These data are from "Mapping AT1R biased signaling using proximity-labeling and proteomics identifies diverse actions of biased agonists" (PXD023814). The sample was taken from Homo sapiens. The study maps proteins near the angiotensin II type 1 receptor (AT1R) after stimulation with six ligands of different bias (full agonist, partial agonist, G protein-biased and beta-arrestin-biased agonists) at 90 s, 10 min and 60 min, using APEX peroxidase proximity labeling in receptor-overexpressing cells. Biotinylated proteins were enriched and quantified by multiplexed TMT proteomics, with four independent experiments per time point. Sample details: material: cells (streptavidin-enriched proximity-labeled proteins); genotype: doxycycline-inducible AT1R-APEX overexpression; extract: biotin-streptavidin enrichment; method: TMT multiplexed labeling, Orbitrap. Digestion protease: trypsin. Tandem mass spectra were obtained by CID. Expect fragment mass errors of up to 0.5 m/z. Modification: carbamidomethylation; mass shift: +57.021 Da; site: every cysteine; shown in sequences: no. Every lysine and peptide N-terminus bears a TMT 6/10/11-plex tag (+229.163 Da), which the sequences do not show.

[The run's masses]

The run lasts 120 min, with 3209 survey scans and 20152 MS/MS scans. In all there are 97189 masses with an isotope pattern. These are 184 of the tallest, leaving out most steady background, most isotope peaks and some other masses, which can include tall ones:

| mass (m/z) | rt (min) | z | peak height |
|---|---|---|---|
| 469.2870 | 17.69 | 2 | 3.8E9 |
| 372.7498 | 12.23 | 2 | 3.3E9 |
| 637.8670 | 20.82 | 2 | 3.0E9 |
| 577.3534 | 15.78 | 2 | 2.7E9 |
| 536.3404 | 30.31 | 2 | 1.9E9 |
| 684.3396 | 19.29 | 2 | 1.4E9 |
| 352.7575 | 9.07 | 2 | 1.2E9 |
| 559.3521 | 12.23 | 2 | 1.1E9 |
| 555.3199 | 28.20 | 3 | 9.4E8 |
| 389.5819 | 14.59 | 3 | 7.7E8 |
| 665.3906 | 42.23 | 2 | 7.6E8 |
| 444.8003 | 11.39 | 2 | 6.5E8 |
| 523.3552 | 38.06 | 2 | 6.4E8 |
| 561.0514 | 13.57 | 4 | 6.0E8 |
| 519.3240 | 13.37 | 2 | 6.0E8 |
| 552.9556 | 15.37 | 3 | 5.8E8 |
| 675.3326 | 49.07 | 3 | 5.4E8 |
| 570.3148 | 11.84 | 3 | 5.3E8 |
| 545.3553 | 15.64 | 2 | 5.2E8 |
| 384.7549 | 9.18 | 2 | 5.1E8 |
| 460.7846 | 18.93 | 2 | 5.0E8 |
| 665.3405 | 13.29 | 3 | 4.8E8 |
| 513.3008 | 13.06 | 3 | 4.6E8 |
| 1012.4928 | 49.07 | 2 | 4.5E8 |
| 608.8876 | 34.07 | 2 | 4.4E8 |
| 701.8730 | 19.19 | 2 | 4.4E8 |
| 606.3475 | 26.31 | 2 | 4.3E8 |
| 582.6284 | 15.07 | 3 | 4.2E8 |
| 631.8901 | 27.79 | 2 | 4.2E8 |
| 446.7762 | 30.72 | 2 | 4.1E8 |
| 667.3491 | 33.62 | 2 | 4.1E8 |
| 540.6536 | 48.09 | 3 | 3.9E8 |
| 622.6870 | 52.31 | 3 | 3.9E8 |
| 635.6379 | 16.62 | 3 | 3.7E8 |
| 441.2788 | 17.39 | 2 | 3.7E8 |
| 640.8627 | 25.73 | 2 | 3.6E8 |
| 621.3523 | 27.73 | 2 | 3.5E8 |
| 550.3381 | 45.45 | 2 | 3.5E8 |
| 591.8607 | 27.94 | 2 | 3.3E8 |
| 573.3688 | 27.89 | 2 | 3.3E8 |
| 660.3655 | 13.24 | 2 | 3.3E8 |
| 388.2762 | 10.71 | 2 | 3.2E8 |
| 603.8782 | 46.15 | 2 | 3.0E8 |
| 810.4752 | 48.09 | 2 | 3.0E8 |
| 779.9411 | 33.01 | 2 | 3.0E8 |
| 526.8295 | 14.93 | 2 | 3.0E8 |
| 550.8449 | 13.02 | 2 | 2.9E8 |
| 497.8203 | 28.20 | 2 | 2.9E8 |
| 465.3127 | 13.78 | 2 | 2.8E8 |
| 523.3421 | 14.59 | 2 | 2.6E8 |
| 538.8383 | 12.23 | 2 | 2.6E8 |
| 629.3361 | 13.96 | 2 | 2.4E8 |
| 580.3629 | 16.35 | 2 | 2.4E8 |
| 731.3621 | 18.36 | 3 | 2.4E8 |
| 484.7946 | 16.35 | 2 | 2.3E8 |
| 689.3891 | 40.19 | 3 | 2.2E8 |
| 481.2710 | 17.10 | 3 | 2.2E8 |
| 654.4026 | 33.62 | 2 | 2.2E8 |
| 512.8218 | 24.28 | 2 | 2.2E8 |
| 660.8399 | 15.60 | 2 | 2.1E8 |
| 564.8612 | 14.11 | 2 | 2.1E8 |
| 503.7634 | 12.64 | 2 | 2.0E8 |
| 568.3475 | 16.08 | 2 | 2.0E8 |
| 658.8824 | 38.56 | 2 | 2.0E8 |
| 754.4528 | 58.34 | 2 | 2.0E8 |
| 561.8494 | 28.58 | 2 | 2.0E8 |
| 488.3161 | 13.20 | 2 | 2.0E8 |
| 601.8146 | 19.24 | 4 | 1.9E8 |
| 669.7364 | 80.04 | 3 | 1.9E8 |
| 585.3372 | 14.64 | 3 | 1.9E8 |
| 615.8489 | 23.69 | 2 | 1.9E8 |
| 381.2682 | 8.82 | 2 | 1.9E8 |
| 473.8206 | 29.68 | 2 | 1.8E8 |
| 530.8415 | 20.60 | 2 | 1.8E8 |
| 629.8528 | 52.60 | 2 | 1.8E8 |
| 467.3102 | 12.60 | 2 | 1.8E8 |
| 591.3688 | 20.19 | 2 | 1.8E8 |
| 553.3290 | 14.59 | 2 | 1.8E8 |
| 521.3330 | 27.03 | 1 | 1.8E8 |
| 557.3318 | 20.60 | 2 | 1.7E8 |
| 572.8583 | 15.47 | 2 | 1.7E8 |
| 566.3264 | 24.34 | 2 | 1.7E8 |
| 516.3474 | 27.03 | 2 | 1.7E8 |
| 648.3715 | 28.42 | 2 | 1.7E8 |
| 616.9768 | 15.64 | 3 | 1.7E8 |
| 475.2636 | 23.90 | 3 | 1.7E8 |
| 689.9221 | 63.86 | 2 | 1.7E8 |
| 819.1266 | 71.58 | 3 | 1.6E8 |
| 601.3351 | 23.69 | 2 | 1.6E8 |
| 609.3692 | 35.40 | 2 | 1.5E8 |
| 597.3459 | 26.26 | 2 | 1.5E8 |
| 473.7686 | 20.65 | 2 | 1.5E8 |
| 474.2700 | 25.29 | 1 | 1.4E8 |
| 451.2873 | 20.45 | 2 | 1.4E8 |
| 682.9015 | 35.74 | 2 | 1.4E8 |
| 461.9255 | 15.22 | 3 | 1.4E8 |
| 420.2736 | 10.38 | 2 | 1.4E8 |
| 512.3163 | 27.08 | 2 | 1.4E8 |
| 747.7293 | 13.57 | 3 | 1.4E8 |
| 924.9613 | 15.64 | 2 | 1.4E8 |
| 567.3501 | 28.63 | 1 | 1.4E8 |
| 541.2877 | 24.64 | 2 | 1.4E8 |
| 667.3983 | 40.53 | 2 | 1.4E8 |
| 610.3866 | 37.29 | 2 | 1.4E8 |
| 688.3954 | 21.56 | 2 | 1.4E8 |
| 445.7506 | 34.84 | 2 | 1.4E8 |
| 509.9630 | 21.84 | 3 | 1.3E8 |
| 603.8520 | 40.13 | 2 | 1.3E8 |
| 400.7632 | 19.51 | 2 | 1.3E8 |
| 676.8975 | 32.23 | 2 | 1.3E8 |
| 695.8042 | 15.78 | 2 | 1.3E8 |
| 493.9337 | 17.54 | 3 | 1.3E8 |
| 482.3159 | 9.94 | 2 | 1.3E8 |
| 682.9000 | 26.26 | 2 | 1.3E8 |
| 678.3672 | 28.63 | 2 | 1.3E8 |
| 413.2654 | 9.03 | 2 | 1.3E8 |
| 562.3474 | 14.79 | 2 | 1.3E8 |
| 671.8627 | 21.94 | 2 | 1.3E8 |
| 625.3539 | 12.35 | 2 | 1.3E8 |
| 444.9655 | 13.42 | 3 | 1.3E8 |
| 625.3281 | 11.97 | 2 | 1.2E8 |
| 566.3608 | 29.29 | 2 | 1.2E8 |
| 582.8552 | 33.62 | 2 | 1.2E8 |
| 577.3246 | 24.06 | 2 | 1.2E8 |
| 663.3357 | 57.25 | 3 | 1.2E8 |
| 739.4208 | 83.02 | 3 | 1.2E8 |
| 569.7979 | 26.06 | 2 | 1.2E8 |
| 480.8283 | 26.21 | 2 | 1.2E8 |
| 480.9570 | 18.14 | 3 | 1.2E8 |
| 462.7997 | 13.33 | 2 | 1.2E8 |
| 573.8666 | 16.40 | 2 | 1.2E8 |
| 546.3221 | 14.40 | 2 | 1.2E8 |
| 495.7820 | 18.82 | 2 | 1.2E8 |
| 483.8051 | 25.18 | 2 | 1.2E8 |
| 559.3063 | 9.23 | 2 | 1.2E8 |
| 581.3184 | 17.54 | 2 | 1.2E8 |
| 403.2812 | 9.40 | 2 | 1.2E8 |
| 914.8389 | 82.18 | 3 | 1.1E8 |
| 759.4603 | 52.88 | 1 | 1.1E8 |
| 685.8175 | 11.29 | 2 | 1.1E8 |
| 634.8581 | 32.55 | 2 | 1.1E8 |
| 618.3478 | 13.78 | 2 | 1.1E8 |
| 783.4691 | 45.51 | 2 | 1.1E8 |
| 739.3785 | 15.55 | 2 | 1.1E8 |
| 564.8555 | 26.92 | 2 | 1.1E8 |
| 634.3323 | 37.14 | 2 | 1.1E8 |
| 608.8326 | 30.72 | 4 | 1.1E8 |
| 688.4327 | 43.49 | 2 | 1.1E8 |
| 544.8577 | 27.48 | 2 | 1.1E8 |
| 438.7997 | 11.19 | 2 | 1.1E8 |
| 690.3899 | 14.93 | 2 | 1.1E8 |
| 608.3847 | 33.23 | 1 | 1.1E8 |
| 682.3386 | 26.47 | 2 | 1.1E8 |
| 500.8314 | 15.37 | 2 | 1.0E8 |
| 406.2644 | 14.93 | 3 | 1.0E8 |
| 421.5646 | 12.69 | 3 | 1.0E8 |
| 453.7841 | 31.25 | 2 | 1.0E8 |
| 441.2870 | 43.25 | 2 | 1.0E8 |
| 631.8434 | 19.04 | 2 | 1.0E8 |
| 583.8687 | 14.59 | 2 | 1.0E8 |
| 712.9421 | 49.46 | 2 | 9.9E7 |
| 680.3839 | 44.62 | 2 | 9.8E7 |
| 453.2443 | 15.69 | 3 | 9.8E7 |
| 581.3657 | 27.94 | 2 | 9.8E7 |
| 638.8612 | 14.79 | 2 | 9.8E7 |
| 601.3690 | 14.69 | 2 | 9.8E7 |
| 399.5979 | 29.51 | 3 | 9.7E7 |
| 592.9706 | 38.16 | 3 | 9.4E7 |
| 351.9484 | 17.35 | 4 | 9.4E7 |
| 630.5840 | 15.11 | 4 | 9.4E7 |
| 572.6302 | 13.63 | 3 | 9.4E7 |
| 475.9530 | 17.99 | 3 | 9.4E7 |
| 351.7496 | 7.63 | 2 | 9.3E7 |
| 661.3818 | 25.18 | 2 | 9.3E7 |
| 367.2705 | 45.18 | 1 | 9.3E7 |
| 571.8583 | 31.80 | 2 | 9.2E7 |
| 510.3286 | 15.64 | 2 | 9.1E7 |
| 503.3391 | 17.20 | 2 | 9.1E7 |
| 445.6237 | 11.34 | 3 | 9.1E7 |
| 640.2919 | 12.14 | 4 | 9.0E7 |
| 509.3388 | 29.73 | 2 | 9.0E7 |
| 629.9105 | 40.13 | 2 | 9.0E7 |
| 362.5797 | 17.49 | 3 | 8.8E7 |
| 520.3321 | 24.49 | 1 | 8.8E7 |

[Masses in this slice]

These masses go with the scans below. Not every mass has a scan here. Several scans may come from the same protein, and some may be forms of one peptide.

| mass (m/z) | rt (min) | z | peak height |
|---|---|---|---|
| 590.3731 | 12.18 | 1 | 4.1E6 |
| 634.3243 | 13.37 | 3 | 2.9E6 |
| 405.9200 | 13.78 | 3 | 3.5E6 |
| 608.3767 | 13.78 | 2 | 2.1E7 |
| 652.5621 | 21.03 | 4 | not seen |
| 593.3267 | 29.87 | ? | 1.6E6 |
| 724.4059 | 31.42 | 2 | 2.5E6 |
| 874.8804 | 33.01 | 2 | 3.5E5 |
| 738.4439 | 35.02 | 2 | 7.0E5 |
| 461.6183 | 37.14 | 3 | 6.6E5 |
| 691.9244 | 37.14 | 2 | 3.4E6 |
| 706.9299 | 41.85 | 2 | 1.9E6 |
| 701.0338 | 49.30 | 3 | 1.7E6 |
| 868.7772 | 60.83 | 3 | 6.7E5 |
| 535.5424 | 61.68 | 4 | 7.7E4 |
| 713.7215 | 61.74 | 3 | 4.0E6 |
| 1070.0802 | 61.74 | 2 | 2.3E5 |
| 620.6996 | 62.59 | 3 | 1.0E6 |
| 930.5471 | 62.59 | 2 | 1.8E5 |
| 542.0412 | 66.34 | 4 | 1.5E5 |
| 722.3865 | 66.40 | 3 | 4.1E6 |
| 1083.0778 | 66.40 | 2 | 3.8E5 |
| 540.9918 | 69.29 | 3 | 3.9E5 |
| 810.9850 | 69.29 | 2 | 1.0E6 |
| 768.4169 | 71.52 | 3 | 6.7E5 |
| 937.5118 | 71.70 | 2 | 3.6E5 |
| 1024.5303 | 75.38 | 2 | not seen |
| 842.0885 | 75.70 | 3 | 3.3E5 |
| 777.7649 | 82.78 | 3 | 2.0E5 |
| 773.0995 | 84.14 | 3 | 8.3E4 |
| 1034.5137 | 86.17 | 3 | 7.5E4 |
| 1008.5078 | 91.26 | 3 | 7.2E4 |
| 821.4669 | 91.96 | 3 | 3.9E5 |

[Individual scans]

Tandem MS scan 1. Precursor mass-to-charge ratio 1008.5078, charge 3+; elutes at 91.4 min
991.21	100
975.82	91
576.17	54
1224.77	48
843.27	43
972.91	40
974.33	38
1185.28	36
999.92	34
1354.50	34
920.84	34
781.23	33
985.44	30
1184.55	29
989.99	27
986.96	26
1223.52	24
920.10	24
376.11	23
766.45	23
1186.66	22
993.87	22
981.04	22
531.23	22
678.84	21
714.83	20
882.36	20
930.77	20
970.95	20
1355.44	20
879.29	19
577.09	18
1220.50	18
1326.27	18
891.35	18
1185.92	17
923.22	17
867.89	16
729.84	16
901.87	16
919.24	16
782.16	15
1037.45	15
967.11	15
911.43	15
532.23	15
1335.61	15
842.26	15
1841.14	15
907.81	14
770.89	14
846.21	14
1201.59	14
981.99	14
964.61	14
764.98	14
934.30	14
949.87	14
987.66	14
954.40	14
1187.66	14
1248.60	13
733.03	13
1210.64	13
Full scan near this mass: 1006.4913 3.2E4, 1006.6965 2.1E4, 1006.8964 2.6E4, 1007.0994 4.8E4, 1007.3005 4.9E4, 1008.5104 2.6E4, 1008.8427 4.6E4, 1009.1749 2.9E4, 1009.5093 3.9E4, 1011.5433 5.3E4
Peak identities: {"531.23": "y5+", "781.23": "y7+ +HL", "882.36": "y8+ +T", "920.10": "y17++", "764.98": "y21+++", "576.17": "b3+ +CAD", "843.27": "b6+ +PGL", "974.33": "b7+ +M", "1184.55": "b9+ +PL", "920.84": "b16++", "1335.61": "y12-H2O+", "577.09": "b3+ M+1", "782.16": "y7+ M+1"}
Match: CADPGLMPLPDTATGLDWTHLVDAAR with an M+1 precursor
Reliability: medium
Alternatives: none in contention

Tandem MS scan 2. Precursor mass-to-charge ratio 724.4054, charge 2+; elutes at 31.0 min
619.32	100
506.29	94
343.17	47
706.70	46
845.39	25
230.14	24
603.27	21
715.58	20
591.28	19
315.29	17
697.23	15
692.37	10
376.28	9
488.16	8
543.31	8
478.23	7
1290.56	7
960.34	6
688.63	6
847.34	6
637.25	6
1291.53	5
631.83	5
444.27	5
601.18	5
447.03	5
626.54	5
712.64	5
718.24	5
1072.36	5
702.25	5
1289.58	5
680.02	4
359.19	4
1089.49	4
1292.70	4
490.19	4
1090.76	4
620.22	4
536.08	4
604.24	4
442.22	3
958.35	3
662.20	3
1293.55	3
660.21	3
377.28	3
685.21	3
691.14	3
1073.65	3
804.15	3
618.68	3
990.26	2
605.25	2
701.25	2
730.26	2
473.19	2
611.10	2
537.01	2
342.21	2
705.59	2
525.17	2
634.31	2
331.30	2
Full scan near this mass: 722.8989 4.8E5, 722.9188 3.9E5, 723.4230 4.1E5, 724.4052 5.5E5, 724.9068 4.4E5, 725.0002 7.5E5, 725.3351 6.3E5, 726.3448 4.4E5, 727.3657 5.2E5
Peak identities: {"376.28": "y1+ +K", "490.19": "y2+ +N", "603.27": "y3+ +L", "718.24": "y4+ +D", "847.34": "y5+ +E", "960.34": "y6+ +L", "1089.49": "y7+ +E", "488.16": "b2+ +EE", "601.18": "b3+ +L", "730.26": "b4+ +E", "845.39": "b5+ +D", "958.35": "b6+ +L", "473.19": "y2-NH3+", "701.25": "y4-NH3+", "702.25": "a4+", "715.58": "prec-H2O++", "377.28": "y1+ M+1", "604.24": "y3+ M+1"}
Match: EELEDLNK
Reliability: high
Alternatives: none in contention

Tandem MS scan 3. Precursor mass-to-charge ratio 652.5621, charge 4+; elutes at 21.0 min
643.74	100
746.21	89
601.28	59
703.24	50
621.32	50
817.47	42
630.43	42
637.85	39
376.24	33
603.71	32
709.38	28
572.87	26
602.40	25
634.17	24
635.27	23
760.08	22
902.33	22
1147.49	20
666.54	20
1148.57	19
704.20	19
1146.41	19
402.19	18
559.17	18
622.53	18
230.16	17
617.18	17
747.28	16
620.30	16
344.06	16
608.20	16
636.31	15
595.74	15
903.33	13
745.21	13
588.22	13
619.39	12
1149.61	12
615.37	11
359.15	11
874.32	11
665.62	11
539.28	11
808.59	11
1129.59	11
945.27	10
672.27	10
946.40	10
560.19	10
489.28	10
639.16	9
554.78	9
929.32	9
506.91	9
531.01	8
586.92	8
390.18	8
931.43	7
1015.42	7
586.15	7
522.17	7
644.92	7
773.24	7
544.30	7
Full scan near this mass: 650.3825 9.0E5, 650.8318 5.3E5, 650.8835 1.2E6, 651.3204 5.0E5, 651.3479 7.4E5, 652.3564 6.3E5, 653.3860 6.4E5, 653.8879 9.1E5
Peak identities: {"376.24": "y1+ +K", "539.28": "y2+ +Y", "572.87": "y7++", "709.38": "y10++ +SSV", "760.08": "y11++ +T", "817.47": "y12++ +D", "931.43": "y14++ +PM", "621.32": "y14+++", "359.15": "b1+ +E", "617.18": "b3+ +EE", "746.21": "b4+ +E", "639.16": "b9++", "902.33": "b14++", "630.43": "b9-H2O++", "747.28": "b4+ M+1"}
Match: EEEEPMDTSSVTHTEHYK
Reliability: high
Alternatives: none in contention

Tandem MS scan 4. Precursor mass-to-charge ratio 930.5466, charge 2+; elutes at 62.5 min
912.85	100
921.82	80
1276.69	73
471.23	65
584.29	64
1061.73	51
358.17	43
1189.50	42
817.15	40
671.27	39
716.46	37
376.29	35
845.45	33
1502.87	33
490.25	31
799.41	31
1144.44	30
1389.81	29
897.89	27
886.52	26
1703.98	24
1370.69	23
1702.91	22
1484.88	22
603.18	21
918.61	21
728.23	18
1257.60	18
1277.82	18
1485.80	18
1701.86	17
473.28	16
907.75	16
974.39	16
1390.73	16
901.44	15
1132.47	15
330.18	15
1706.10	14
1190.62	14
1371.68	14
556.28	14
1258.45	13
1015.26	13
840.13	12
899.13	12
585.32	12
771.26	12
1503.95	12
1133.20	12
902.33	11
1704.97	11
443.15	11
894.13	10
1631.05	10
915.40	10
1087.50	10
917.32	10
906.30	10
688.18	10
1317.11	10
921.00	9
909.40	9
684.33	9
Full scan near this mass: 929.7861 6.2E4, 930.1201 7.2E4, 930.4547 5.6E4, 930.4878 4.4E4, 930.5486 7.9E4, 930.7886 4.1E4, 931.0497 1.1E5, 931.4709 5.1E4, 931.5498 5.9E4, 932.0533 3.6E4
Peak identities: {"376.29": "y1+ +K", "490.25": "y2+ +N", "603.18": "y3+ +L", "716.46": "y4+ +L", "845.45": "y5+ +E", "974.39": "y6+ +E", "1061.73": "y7+ +S", "1132.47": "y8+ +A", "1189.50": "y9+ +G", "1276.69": "y10+ +S", "1389.81": "y11+ +L", "1502.87": "y12+ +L", "358.17": "b1+ +Q", "471.23": "b2+ +L", "584.29": "b3+ +L", "671.27": "b4+ +S", "728.23": "b5+ +G", "799.41": "b6+ +A", "886.52": "b7+ +S", "1144.44": "b9+ +EE", "1257.60": "b10+ +L", "1370.69": "b11+ +L", "473.28": "y2-NH3+", "330.18": "a1+", "443.15": "a2+", "556.28": "a3+", "1484.88": "b12+ or y12-H2O+", "921.82": "prec-H2O++", "1190.62": "y9+ M+1", "1258.45": "b10+ M+1", "1277.82": "y10+ M+1", "1371.68": "b11+ M+1", "1390.73": "y11+ M+1", "1503.95": "y12+ M+1"}
Match: QLLSGASEELLNK
Reliability: high
Alternatives: none in contention

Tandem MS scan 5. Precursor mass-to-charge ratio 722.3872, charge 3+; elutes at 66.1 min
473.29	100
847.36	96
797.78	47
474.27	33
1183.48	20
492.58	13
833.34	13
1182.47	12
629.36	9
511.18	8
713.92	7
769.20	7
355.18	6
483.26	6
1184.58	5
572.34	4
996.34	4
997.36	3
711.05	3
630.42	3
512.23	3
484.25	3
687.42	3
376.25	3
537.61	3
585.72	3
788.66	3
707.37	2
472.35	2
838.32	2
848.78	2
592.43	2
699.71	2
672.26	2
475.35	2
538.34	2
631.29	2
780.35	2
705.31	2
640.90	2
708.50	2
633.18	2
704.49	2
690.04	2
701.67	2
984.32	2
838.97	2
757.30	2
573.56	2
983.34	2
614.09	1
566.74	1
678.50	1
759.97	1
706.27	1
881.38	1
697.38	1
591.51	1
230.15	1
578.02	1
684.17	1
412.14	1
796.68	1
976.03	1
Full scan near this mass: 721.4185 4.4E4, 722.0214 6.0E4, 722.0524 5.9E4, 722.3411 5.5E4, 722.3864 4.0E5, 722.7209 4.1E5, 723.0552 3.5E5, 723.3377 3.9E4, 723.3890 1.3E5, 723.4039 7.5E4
Peak identities: {"376.25": "y1+ +K", "473.29": "y2+ +P", "572.34": "y3+ +V", "629.36": "y4+ +G", "492.58": "y7++ +PEQ", "996.34": "b6+", "1182.47": "b7+ +W", "797.78": "b11++", "847.36": "b12++ +V", "483.26": "y7-H2O++", "474.27": "y2+ M+1", "630.42": "y4+ M+1"}
Match: QFQFTDWPEQGVPK
Reliability: high
Alternatives: none in contention

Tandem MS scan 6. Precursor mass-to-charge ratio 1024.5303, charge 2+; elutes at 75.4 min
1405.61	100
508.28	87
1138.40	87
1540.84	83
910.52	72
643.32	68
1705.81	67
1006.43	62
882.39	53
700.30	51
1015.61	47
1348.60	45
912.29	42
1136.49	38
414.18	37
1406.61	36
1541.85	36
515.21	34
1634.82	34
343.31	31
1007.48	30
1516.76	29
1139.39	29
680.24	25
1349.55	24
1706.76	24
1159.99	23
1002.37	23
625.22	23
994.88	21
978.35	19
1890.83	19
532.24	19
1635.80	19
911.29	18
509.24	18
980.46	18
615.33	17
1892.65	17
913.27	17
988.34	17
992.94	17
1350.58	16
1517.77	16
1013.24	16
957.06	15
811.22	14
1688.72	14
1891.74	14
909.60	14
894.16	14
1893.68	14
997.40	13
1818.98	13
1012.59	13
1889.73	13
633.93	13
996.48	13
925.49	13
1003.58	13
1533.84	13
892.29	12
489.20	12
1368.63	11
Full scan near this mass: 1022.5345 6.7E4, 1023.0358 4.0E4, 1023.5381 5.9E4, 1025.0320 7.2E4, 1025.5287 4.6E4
Peak identities: {"508.28": "y3+ +FWR", "680.24": "y5+ +GD", "811.22": "y6+ +M", "912.29": "y7+ +T", "1138.40": "y9+ +PE", "1348.60": "y11+ +PL", "1405.61": "y12+ +G", "1533.84": "y13+ +Q", "1634.82": "y14+ +T", "1705.81": "y15+ +A", "343.31": "b1+ +I", "414.18": "b2+ +A", "515.21": "b3+ +T", "643.32": "b4+ +Q", "700.30": "b5+ +G", "910.52": "b7+ +PL", "1136.49": "b9+ +PE", "1368.63": "b11+ +TM", "1540.84": "b13+ +GD", "1688.72": "y15-NH3+", "625.22": "b4-H2O+", "615.33": "a4+", "1015.61": "prec-H2O++", "509.24": "y3+ M+1", "913.27": "y7+ M+1", "1139.39": "y9+ M+1", "1349.55": "y11+ M+1", "1406.61": "y12+ M+1", "1541.85": "b13+ M+1", "1635.80": "y14+ M+1", "1706.76": "y15+ M+1"}
Match: IATQGPLPETMGDFWR
Reliability: high
Alternatives: none in contention

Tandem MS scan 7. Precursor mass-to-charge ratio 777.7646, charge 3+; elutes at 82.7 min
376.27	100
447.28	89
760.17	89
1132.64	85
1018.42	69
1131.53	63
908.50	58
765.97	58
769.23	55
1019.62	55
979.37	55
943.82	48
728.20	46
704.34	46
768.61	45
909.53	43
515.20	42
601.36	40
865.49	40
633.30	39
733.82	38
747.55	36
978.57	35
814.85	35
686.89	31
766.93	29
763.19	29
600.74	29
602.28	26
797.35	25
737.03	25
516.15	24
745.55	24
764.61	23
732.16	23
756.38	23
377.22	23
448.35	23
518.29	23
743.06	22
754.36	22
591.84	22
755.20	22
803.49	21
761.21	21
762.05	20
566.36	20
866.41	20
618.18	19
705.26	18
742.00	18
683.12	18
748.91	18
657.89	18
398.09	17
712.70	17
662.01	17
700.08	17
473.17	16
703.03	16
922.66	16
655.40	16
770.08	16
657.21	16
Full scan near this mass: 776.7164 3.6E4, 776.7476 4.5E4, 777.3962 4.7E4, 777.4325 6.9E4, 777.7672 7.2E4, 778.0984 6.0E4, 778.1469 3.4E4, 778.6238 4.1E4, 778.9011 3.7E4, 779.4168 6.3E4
Peak identities: {"376.27": "y1+ +K", "447.28": "y2+ +A", "518.29": "y3+ +A", "633.30": "y4+ +D", "704.34": "y5+ +A", "803.49": "y6+ +V", "600.74": "y10++", "657.21": "y11++ +L", "515.20": "b2+ +VW", "1018.42": "b7+", "1131.53": "b8+ +L", "814.85": "b13++", "978.57": "b17++", "377.22": "y1+ M+1", "448.35": "y2+ M+1", "705.26": "y5+ M+1"}
Match: VWFADGILPNGEVADAAK
Reliability: high
Alternatives: none in contention

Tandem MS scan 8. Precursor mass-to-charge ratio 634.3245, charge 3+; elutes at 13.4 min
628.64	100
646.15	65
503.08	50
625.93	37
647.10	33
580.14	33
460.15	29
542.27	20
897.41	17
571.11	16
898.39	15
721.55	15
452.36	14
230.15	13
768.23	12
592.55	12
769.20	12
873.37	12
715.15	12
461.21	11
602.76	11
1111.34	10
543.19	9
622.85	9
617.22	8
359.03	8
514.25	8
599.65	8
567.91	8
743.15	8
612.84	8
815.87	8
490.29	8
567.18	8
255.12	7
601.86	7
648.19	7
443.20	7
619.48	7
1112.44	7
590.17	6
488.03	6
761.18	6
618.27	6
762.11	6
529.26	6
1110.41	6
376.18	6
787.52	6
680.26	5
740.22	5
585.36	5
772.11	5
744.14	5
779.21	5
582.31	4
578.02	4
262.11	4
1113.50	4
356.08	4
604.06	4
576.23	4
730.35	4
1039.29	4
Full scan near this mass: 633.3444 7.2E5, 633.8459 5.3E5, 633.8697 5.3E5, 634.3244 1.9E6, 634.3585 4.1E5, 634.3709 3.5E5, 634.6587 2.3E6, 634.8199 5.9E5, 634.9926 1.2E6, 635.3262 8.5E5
Peak identities: {"359.03": "y3+ +SPR", "460.15": "y4+ +T", "646.15": "y6+ +GE", "761.18": "y7+ +N(+0.98)", "503.08": "y9++ +SR", "567.18": "y10++ +E", "680.26": "y12++ +PE", "443.20": "b2+ +VN", "542.27": "b3+ +V", "768.23": "b5+ +PE", "897.41": "b6+ +E", "721.55": "b11++", "255.12": "y2-NH3+", "622.85": "y11-H2O++", "514.25": "a3+", "571.11": "b8++ or y5-H2O+", "461.21": "y4+ M+1", "543.19": "b3+ M+1", "647.10": "y6+ M+1"}
Match: VNVPEESRN(+0.98)GETSPR
Reliability: high
Alternatives: none in contention

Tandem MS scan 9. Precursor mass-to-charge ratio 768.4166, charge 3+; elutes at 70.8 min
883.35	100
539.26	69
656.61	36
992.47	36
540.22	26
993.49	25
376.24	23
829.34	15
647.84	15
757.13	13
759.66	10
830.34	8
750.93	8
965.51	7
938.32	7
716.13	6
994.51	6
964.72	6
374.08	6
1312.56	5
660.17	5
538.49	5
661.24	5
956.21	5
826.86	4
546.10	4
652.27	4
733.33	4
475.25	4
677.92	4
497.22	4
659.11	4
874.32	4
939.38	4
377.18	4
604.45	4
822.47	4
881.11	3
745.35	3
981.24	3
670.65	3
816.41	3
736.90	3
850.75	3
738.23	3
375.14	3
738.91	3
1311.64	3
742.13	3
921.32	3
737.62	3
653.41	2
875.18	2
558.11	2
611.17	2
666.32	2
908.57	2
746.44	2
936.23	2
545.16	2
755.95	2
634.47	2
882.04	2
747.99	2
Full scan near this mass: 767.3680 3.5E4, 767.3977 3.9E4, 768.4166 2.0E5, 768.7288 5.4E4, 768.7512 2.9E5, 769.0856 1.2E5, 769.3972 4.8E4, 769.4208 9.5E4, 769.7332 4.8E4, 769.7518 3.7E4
Peak identities: {"376.24": "y1+ +K", "539.26": "y2+ +Y", "652.27": "y3+ +I", "938.32": "y6+ +GDN", "1311.64": "y9+ +PFE", "656.61": "y9++", "558.11": "b3+ +NIT", "829.34": "b6+ +TGL", "992.47": "b7+ +Y", "883.35": "b14++", "377.18": "y1+ M+1", "830.34": "b6+ M+1", "939.38": "y6+ M+1", "993.49": "b7+ M+1"}
Match: NITTGLYPFEGDNIYK
Reliability: high
Alternatives: none in contention

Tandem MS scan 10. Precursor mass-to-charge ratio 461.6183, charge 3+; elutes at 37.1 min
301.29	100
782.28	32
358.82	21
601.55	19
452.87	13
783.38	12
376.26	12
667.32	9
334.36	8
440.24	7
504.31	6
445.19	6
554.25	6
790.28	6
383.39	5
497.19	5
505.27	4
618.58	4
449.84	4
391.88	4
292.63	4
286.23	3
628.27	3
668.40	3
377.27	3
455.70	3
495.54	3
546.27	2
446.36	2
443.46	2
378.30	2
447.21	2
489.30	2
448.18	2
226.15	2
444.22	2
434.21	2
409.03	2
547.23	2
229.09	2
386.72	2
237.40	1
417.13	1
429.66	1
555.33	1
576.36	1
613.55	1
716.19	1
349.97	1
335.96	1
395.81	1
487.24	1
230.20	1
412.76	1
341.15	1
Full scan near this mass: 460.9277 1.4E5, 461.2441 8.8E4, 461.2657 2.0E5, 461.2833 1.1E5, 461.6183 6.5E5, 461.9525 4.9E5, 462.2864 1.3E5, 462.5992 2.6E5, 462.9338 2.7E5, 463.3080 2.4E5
Peak identities: {"376.26": "y1+ +K", "601.55": "y3+ +PQ", "301.29": "y3++", "358.82": "y4++ +D", "497.19": "b3+ +GPL", "554.25": "b4+ +G", "667.32": "b5+ +I", "334.36": "b5++", "782.28": "b6+ +D", "391.88": "b6++", "440.24": "b7++ +P", "377.27": "y1+ M+1", "555.33": "b4+ M+1", "668.40": "b5+ M+1", "783.38": "b6+ M+1"}
Match: GPLGIDPQK
Reliability: high
Alternatives: none in contention

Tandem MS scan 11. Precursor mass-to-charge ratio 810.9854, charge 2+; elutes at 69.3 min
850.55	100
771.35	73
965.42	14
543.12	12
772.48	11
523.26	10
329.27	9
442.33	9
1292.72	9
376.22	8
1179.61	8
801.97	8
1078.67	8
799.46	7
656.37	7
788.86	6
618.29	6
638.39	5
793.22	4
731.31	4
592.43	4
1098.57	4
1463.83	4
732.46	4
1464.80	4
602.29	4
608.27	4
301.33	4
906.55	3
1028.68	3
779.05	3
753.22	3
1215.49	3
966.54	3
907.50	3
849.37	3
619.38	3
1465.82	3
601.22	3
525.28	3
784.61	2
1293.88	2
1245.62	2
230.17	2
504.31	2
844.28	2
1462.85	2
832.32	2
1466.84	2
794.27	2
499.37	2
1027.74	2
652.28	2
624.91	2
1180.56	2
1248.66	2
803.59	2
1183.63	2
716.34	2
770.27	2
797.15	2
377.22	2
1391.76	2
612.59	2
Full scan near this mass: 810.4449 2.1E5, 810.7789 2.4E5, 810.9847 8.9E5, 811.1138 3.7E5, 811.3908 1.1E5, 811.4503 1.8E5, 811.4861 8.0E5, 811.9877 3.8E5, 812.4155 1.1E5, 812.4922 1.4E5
Peak identities: {"376.22": "y1+ +K", "523.26": "y2+ +F", "652.28": "y3+ +E", "850.55": "y5+ +PT", "965.42": "y6+ +D", "1078.67": "y7+ +I", "1179.61": "y8+ +T", "1292.72": "y9+ +L", "329.27": "b1+ +V", "442.33": "b2+ +L", "656.37": "b4+ +TI", "771.35": "b5+ +D", "1098.57": "b8+ +PTE", "1245.62": "b9+ +F", "525.28": "b3-H2O+", "638.39": "b4-H2O+", "301.33": "a1+", "801.97": "prec-H2O++", "377.22": "y1+ M+1", "772.48": "b5+ M+1", "966.54": "y6+ M+1", "1180.56": "y8+ M+1", "1293.88": "y9+ M+1"}
Match: VLTIDPTEFK
Reliability: high
Alternatives: none in contention

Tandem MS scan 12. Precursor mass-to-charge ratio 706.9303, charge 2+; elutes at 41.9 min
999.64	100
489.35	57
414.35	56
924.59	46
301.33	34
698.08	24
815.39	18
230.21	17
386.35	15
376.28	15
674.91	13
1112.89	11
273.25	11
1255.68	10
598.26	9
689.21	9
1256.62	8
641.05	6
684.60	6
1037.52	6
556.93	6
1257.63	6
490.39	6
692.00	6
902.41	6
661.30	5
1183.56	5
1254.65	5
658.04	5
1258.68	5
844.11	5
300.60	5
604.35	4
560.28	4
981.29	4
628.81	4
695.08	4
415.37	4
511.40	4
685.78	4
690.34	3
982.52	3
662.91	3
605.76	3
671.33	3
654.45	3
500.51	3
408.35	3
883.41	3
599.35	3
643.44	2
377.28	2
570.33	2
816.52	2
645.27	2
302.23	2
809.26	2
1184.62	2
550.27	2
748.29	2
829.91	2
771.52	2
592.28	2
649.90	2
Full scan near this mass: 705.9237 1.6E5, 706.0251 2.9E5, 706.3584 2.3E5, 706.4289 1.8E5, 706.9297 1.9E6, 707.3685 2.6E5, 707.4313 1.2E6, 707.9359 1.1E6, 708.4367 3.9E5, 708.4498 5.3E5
Peak identities: {"376.28": "y1+ +K", "489.35": "y2+ +L", "604.35": "y3+ +D", "815.39": "y5+ +PN", "408.35": "y5++", "902.41": "y6+ +S", "999.64": "y7+ +P", "1112.89": "y8+ +L", "556.93": "y8++", "301.33": "b1+ +A", "414.35": "b2+ +L", "511.40": "b3+ +P", "598.26": "b4+ +S", "924.59": "b7+ +PND", "1037.52": "b8+ +L", "273.25": "a1+", "386.35": "a2+", "698.08": "prec-H2O++", "377.28": "y1+ M+1", "415.37": "b2+ M+1", "490.39": "y2+ M+1", "599.35": "b4+ M+1", "816.52": "y5+ M+1"}
Match: ALPSPNDLK
Reliability: high
Alternatives: none in contention

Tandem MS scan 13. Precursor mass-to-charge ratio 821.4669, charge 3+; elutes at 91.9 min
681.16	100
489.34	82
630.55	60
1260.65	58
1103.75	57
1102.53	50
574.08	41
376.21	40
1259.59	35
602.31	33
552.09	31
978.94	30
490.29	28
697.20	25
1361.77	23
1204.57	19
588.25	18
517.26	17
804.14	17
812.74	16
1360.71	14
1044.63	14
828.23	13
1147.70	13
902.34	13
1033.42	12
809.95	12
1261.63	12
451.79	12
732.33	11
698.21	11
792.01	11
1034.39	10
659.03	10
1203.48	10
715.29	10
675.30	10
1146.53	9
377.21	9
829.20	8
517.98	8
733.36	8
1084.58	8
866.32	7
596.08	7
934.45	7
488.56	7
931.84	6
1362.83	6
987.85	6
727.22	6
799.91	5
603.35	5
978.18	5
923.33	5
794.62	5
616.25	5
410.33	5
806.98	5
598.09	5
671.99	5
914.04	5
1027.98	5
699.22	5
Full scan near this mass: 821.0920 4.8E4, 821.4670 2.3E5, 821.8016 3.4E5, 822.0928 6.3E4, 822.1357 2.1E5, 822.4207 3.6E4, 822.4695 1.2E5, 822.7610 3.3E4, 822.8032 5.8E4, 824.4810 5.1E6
Peak identities: {"376.21": "y1+ +K", "489.34": "y2+ +L", "588.25": "y3+ +V", "675.30": "y4+ +S", "732.33": "y5+ +G", "410.33": "y6++ +S", "934.45": "y7+ +D", "1102.53": "y9+ +PA", "552.09": "y9++", "1203.48": "y10+ +T", "602.31": "y10++", "659.03": "y11++ +I", "715.29": "y12++ +L", "902.34": "b6+", "451.79": "b6++", "1033.42": "b7+ +M", "517.26": "b7++", "1146.53": "b8+ +L", "1259.59": "b9+ +I", "630.55": "b9++", "1360.71": "b10+ +T", "681.16": "b10++", "866.32": "b14++", "1084.58": "y9-H2O+", "671.99": "b10-H2O++", "377.21": "y1+ M+1", "490.29": "y2+ M+1"}
Match: ESLETLMLITPADSGSVLK
Reliability: high
Alternatives: none in contention

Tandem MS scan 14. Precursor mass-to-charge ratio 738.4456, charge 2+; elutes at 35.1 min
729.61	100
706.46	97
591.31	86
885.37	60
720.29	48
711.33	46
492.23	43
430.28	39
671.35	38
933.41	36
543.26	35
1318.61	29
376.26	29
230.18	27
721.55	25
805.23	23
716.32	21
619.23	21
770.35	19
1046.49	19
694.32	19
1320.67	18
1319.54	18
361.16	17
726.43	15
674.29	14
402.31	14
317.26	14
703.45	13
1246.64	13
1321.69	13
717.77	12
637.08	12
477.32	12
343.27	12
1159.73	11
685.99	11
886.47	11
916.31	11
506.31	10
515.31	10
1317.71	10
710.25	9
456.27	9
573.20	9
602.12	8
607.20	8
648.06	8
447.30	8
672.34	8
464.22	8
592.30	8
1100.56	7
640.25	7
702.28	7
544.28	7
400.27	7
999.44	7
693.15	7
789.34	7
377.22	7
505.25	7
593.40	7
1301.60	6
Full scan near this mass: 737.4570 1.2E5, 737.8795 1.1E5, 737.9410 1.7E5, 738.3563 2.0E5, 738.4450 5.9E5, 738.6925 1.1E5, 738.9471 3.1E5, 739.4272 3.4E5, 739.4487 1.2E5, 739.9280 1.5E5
Peak identities: {"376.26": "y1+ +K", "477.32": "y2+ +T", "591.31": "y3+ +N", "706.46": "y4+ +D", "805.23": "y5+ +V", "933.41": "y6+ +Q", "1046.49": "y7+ +I", "1159.73": "y8+ +L", "317.26": "b1+ +S", "430.28": "b2+ +L", "543.26": "b3+ +I", "671.35": "b4+ +Q", "770.35": "b5+ +V", "885.37": "b6+ +D", "999.44": "b7+ +N", "1100.56": "b8+ +T", "573.20": "y3-H2O+", "916.31": "y6-NH3+", "402.31": "a2+", "515.31": "a3+", "729.61": "prec-H2O++", "377.22": "y1+ M+1", "544.28": "b3+ M+1", "592.30": "y3+ M+1", "672.34": "b4+ M+1", "886.47": "b6+ M+1"}
Match: SLIQVDNTK
Reliability: high
Alternatives: none in contention

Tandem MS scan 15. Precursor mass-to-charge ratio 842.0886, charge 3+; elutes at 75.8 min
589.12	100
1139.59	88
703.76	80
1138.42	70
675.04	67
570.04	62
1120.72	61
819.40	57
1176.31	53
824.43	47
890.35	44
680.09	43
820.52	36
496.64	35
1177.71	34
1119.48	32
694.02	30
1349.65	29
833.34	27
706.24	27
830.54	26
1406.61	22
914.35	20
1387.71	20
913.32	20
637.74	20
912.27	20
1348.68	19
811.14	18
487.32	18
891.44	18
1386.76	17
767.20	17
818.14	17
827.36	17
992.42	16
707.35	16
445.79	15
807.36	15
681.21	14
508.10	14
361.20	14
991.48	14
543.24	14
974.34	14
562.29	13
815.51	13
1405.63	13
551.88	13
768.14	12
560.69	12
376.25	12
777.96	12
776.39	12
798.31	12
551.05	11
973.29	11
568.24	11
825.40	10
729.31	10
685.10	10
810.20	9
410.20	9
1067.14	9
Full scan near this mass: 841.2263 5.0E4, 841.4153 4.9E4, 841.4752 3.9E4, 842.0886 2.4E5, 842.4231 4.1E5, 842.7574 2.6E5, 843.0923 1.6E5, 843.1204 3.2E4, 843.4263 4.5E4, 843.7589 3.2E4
Relative to scan 6, this peptide measures about 476.20 Da heavier. The peaks in common include that scan's y3+, y5+, y6+, y7+, y9+ and y12+. Moved by the same mass: scan 6's b1+ to 819.40 (b5+ here), b2+ to 890.35 (b6+ here), b4+ to 1119.48 (b8+ here), b7+ to 1386.76 (b11+ here).
Peak identities: {"361.20": "y2+ +WR", "508.10": "y3+ +F", "680.09": "y5+ +GD", "811.14": "y6+ +M", "912.27": "y7+ +T", "1138.42": "y9+ +PE", "675.04": "y11++ +PL", "1405.63": "y12+ +G", "703.76": "y12++", "767.20": "y13++ +Q", "543.24": "b3+ +QNA", "706.24": "b4+ +Y", "819.40": "b5+ +I", "890.35": "b6+ +A", "1119.48": "b8+ +TQ", "637.74": "b10++ +GP", "1386.76": "b11+ +L", "694.02": "b11++", "807.36": "b13++ +PE", "991.48": "y17++ or b7+", "681.21": "y5+ M+1", "707.35": "b4+ M+1", "820.52": "b5+ M+1", "891.44": "b6+ M+1"}
Match: QNAYIATQGPLPETMGDFWR
Reliability: high
Alternatives: none in contention

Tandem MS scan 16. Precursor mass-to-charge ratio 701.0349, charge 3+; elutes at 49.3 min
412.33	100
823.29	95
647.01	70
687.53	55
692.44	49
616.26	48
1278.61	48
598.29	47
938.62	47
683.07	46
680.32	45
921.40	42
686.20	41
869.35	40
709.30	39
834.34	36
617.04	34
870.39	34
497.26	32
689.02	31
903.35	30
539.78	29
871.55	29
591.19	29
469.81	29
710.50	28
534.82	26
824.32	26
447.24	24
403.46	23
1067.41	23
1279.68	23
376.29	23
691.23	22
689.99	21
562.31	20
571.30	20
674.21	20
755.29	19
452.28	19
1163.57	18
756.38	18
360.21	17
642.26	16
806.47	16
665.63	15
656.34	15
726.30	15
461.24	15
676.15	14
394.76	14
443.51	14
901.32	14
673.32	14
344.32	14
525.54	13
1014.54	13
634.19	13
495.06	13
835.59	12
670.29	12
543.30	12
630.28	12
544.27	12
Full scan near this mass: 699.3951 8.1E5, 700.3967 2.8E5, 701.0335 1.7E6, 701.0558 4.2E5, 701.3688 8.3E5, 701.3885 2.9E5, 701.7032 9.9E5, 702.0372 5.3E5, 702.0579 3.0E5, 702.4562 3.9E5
Peak identities: {"360.21": "y3+ +ANR", "497.26": "y4+ +H", "598.29": "y5+ +T", "726.30": "y6+ +Q", "823.29": "y7+ +P", "412.33": "y7++", "938.62": "y8+ +D", "469.81": "y8++", "1067.41": "y9+ +E", "591.19": "y10++ +L", "634.19": "y11++ +S", "543.30": "b3+ +LLS", "630.28": "b4+ +S", "687.53": "b5+ +G", "834.34": "b6+ +F", "921.40": "b7+ +S", "1163.57": "b9+ +LE", "1278.61": "b10+ +D", "806.47": "a6+ or y7-NH3+", "824.32": "y7+ M+1", "1279.68": "b10+ M+1"}
Match: LLSSGFSLEDPQTHANR
Reliability: high
Alternatives: none in contention

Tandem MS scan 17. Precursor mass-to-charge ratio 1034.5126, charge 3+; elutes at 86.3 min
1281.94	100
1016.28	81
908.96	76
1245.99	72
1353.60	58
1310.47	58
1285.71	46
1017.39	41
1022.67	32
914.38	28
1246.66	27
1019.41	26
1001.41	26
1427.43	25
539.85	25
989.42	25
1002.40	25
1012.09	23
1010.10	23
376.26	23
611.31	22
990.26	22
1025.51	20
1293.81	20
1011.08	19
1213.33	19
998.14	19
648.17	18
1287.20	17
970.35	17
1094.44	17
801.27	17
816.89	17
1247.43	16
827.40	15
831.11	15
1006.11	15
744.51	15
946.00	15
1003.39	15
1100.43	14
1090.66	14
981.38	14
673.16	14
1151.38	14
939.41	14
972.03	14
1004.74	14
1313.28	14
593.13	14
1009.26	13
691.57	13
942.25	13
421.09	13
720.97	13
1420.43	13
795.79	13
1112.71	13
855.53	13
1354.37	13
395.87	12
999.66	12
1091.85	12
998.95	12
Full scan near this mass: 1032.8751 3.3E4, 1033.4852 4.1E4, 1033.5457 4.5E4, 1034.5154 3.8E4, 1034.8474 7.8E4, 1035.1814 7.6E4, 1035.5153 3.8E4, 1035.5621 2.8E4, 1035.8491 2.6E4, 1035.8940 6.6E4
Peak identities: {"611.31": "y6+", "1285.71": "y12+", "1001.41": "y18++", "1094.44": "y19++ +W", "1151.38": "y20++ +I", "673.16": "b5+", "801.27": "b6+ +Q", "914.38": "b7+ +I", "1100.43": "b8+ +W", "908.96": "b14++", "1245.99": "b20++", "1281.94": "b21++ +A", "1310.47": "b22++ +G", "1353.60": "b23++ +S", "1427.43": "b24++ +F", "593.13": "y6-H2O+", "998.14": "b16-H2O++"}
Match: GTSPTQIWCNNSQLPVDHILAGSFET
Reliability: fairly high
Alternatives: none in contention

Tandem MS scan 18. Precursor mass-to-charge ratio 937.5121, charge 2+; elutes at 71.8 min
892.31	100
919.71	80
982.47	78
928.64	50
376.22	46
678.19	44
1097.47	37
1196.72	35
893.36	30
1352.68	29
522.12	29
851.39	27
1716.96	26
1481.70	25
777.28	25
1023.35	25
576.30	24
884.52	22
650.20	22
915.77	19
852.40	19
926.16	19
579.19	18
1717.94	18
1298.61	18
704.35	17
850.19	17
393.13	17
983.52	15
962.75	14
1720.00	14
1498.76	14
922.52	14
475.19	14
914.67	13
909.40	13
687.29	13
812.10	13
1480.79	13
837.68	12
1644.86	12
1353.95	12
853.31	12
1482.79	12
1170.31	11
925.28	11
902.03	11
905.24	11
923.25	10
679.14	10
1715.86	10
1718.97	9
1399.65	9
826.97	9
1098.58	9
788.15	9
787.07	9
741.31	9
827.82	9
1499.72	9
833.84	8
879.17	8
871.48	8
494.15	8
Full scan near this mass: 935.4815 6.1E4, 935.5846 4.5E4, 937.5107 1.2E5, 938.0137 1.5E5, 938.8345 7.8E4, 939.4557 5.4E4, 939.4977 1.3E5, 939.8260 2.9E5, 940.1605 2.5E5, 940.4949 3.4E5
Peak identities: {"376.22": "y1+ +K", "475.19": "y2+ +V", "576.30": "y3+ +T", "704.35": "y4+ +Q", "851.39": "y5+ +F", "982.47": "y6+ +M", "1097.47": "y7+ +D", "1196.72": "y8+ +V", "1352.68": "y10+ +GV", "1481.70": "y11+ +E", "741.31": "y11++", "393.13": "b1+ +Y", "522.12": "b2+ +E", "579.19": "b3+ +G", "678.19": "b4+ +V", "777.28": "b5+ +V", "892.31": "b6+ +D", "1023.35": "b7+ +M", "1298.61": "b9+ +FQ", "1399.65": "b10+ +T", "1498.76": "b11+ +V", "687.29": "y4-NH3+", "494.15": "a2+", "650.20": "a4+", "928.64": "prec-H2O++", "679.14": "b4+ M+1", "852.40": "y5+ M+1", "893.36": "b6+ M+1", "983.52": "y6+ M+1", "1098.58": "y7+ M+1", "1482.79": "y11+ M+1", "1499.72": "b11+ M+1"}
Match: YEGVVDMFQTVK
Reliability: high
Alternatives: none in contention

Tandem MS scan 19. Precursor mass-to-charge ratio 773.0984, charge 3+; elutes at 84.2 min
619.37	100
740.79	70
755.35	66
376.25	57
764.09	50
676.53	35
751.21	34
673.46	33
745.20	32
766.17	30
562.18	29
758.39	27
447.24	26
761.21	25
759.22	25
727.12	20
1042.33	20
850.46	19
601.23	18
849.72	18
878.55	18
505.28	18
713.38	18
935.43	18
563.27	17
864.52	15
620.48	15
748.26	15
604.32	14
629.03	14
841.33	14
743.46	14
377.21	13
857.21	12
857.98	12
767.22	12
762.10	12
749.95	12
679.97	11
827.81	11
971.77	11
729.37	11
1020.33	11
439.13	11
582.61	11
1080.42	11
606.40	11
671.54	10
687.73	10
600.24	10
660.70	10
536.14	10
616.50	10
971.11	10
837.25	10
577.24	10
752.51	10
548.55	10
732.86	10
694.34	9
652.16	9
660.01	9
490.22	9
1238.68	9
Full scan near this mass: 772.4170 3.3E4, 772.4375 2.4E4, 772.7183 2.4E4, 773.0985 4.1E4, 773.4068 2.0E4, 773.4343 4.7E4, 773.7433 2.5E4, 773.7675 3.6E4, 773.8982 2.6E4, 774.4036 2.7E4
Peak identities: {"376.25": "y1+ +K", "447.24": "y2+ +A", "562.18": "y3+ +N(+0.98)", "619.37": "y4+ +G", "766.17": "y5+ +F", "837.25": "y6+ +A", "600.24": "b3+ +EQL", "713.38": "b4+ +L", "1042.33": "b7+ +QSN", "1238.68": "b9+ +PV", "676.53": "b10++ +L", "740.79": "b11++ +E", "878.55": "b14++ +AFG", "377.21": "y1+ M+1", "620.48": "y4+ M+1", "767.22": "y5+ M+1"}
Match: EQLLQSNPVLEAFGN(+0.98)AK
Reliability: high
Alternatives: none in contention

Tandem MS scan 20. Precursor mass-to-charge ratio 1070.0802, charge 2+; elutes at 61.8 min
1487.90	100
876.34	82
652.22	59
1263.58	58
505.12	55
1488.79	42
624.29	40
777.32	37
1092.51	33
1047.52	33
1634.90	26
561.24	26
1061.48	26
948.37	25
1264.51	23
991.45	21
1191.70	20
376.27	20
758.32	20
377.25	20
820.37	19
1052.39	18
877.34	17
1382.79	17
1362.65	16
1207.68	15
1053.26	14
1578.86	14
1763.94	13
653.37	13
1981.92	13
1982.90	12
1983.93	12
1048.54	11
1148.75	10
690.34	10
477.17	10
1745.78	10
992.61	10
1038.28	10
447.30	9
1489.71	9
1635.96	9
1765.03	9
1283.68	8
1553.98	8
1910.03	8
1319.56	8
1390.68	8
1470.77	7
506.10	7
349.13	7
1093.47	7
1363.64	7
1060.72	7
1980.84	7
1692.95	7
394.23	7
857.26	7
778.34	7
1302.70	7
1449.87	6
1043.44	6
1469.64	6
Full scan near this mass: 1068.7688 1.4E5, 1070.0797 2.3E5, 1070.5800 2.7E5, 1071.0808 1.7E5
Peak identities: {"376.27": "y1+ +K", "447.30": "y2+ +A", "561.24": "y3+ +N", "690.34": "y4+ +E", "777.32": "y5+ +S", "876.34": "y6+ +V", "991.45": "y7+ +D", "1092.51": "y8+ +T", "1191.70": "y9+ +V", "1319.56": "y10+ +Q", "1390.68": "y11+ +A", "1487.90": "y12+ +P", "1634.90": "y13+ +F", "505.12": "b2+ +FQ", "652.22": "b3+ +F", "820.37": "b5+ +PA", "948.37": "b6+ +Q", "1047.52": "b7+ +V", "1148.75": "b8+ +T", "1263.58": "b9+ +D", "1362.65": "b10+ +V", "1449.87": "b11+ +S", "1578.86": "b12+ +E", "1692.95": "b13+ +N", "1763.94": "b14+ +A", "1302.70": "y10-NH3+", "1469.64": "y12-H2O+", "1470.77": "y12-NH3+", "349.13": "a1+", "477.17": "a2+", "624.29": "a3+", "1745.78": "b14-H2O+ or y14-NH3+", "506.10": "b2+ M+1", "653.37": "b3+ M+1", "778.34": "y5+ M+1", "877.34": "y6+ M+1", "992.61": "y7+ M+1", "1048.54": "b7+ M+1", "1093.47": "y8+ M+1", "1264.51": "b9+ M+1", "1363.64": "b10+ M+1", "1488.79": "y12+ M+1", "1635.96": "y13+ M+1", "1765.03": "b14+ M+1"}
Match: FQFPAQVTDVSENAK
Reliability: high
Alternatives: none in contention

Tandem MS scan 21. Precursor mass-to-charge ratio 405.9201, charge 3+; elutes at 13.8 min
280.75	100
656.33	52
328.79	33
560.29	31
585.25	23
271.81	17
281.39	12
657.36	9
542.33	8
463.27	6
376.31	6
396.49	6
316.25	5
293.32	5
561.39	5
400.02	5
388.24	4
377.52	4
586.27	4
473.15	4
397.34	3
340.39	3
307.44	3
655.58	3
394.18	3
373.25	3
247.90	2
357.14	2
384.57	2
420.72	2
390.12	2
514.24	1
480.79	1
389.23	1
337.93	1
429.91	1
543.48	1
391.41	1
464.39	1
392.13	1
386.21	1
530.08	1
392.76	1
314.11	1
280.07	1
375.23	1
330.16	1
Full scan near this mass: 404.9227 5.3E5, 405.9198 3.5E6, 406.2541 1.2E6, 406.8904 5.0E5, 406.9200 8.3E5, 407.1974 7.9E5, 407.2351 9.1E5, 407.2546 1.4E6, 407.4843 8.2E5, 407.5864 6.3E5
Peak identities: {"376.31": "y1+ +K", "463.27": "y2+ +S", "560.29": "y3+ +P", "280.75": "y3++", "316.25": "y4++ +A", "585.25": "b5+", "293.32": "b5++", "656.33": "b6+ +A", "328.79": "b6++", "542.33": "y3-H2O+", "271.81": "y3-H2O++", "464.39": "y2+ M+1", "543.48": "y3-H2O+ M+1", "561.39": "y3+ M+1", "586.27": "b5+ M+1", "657.36": "b6+ M+1"}
Match: VAGGAAPSK
Reliability: high
Alternatives: none in contention

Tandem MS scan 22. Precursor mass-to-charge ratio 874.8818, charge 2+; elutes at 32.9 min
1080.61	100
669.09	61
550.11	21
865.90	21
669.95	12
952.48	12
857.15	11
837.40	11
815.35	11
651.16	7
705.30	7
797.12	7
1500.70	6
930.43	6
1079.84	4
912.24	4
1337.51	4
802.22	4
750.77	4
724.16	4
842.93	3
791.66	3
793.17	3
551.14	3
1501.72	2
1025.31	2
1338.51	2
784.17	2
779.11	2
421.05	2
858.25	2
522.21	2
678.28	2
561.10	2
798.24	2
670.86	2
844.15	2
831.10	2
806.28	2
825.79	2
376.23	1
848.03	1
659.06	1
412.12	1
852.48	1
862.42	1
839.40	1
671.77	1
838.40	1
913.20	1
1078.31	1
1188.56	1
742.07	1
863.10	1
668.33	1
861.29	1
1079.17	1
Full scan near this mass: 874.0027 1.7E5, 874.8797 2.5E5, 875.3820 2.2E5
Peak identities: {"669.09": "y5+", "797.12": "y6+ +Q", "912.24": "y7+ +D", "1025.31": "y8+ +L", "724.16": "b4+", "837.40": "b5+ +L", "952.48": "b6+ +D", "1080.61": "b7+ +Q", "1337.51": "b9+ +PC", "1500.70": "b10+ +Y", "651.16": "y5-H2O+", "779.11": "y6-H2O+", "865.90": "prec-H2O++", "669.95": "y5+ M+1", "798.24": "y6+ M+1", "838.40": "b5+ M+1", "913.20": "y7+ M+1", "1338.51": "b9+ M+1", "1501.72": "b10+ M+1"}
Match: TDDYLDQPCYET
Reliability: high
Alternatives: none in contention

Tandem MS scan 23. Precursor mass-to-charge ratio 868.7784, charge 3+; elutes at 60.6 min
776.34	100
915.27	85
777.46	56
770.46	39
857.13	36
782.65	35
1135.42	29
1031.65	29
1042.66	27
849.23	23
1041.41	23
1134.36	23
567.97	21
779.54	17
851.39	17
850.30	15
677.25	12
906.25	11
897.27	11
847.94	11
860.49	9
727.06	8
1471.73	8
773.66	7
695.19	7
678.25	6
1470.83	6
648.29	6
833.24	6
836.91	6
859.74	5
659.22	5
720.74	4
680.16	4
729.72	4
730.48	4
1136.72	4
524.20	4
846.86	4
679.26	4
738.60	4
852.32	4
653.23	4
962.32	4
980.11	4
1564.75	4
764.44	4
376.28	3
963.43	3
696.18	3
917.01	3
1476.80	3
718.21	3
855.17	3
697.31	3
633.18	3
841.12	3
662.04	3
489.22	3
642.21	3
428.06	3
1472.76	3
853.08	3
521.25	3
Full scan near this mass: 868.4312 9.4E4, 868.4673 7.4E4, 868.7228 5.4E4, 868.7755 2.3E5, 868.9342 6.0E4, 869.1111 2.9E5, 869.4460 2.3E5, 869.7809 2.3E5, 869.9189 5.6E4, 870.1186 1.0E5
Peak identities: {"524.20": "y4+", "653.23": "y5+ +E", "849.23": "y7+ +PV", "1134.36": "y10+ +PST", "567.97": "y10++", "782.65": "y15++", "915.27": "y18++ +PPA", "648.29": "b4+", "776.34": "b5+ +Q", "1041.41": "b8+ +PPA", "1470.83": "b13+", "727.06": "b13-H2O++", "906.25": "y18-NH3++ or y18-H2O++", "777.46": "b5+ M+1", "850.30": "y7+ M+1"}
Match: FSALQPPAPSGSTPSTPVEFDSR
Reliability: fairly high
Alternatives: none in contention

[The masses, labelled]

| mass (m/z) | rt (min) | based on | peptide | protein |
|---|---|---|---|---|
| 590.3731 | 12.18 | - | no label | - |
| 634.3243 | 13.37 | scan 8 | VNVPEESRN(+0.98)GETSPR | ADD3 |
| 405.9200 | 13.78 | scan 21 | VAGGAAPSK | NOLC1 |
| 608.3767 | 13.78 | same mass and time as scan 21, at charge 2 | VAGGAAPSK | NOLC1 |
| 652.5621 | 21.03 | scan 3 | EEEEPMDTSSVTHTEHYK | HNRNPR |
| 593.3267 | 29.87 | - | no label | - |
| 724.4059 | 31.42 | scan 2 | EELEDLNK | STX2 |
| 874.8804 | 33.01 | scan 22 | TDDYLDQPCYET | GDI2 |
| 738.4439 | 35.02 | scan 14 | SLIQVDNTK | MAPKAP1 |
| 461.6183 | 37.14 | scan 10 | GPLGIDPQK | CDC42BPA |
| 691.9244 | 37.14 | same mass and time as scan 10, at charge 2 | GPLGIDPQK | CDC42BPA |
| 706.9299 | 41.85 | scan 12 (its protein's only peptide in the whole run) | ALPSPNDLK | PLCB4 (rests on one peptide) |
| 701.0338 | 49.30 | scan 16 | LLSSGFSLEDPQTHANR | HSP90AA1 |
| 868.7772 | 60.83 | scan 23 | FSALQPPAPSGSTPSTPVEFDSR | EIF4G3 |
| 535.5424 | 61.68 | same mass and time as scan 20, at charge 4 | FQFPAQVTDVSENAK | CDC42BPA |
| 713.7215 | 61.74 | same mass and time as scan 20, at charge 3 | FQFPAQVTDVSENAK | CDC42BPA |
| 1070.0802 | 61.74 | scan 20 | FQFPAQVTDVSENAK | CDC42BPA |
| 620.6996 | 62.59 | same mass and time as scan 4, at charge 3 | QLLSGASEELLNK | MYO1B |
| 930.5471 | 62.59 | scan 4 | QLLSGASEELLNK | MYO1B |
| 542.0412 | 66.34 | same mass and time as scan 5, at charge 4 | QFQFTDWPEQGVPK | PTPRF (or a close relative) |
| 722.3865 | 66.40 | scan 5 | QFQFTDWPEQGVPK | PTPRF (or a close relative) |
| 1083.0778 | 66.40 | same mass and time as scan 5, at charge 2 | QFQFTDWPEQGVPK | PTPRF (or a close relative) |
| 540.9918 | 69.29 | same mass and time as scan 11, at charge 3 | VLTIDPTEFK | COPA |
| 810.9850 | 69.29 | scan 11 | VLTIDPTEFK | COPA |
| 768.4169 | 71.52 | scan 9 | NITTGLYPFEGDNIYK | STK11 |
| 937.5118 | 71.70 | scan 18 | YEGVVDMFQTVK | PTPRF |
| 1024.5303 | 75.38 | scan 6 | IATQGPLPETMGDFWR | PTPRF |
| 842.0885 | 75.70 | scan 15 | QNAYIATQGPLPETMGDFWR | PTPRF |
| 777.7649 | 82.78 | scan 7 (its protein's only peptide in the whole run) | VWFADGILPNGEVADAAK | ZFYVE9 (rests on one peptide) |
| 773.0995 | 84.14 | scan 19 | EQLLQSNPVLEAFGN(+0.98)AK | MYO1B (or a close relative) |
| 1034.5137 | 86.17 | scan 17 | GTSPTQIWCNNSQLPVDHILAGSFET | COPA |
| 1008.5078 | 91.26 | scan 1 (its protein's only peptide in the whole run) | CADPGLMPLPDTATGLDWTHLVDAAR with an M+1 precursor (uncertain) | SIPA1L2, if the peptide is right (rests on one peptide) |
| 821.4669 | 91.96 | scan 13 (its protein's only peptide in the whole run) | ESLETLMLITPADSGSVLK | EPB41L5 (rests on one peptide) |

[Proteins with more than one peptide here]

- Scans 4 and 19: 2 peptides of Unconventional myosin-Ib (MYO1B, O43795). These scans cover residues 140-156 and 210-222 of its 1136 residues. 1 of the peptides could also come from a close relative.
- Scans 5, 6, 15 and 18: 4 peptides of Receptor-type tyrosine-protein phosphatase F (PTPRF, P10586). These scans cover residues 1417-1436, 1797-1810 and 1861-1872 of its 1907 residues. 1 of the peptides could also come from a close relative.
- Scans 10 and 20: 2 peptides of Serine/threonine-protein kinase MRCK alpha (CDC42BPA, Q5VT25). These scans cover residues 301-315 and 1071-1079 of its 1732 residues.
- Scans 11 and 17: 2 peptides of Coatomer subunit alpha (COPA, P53621). These scans cover residues 589-598 and 913-938 of its 1224 residues.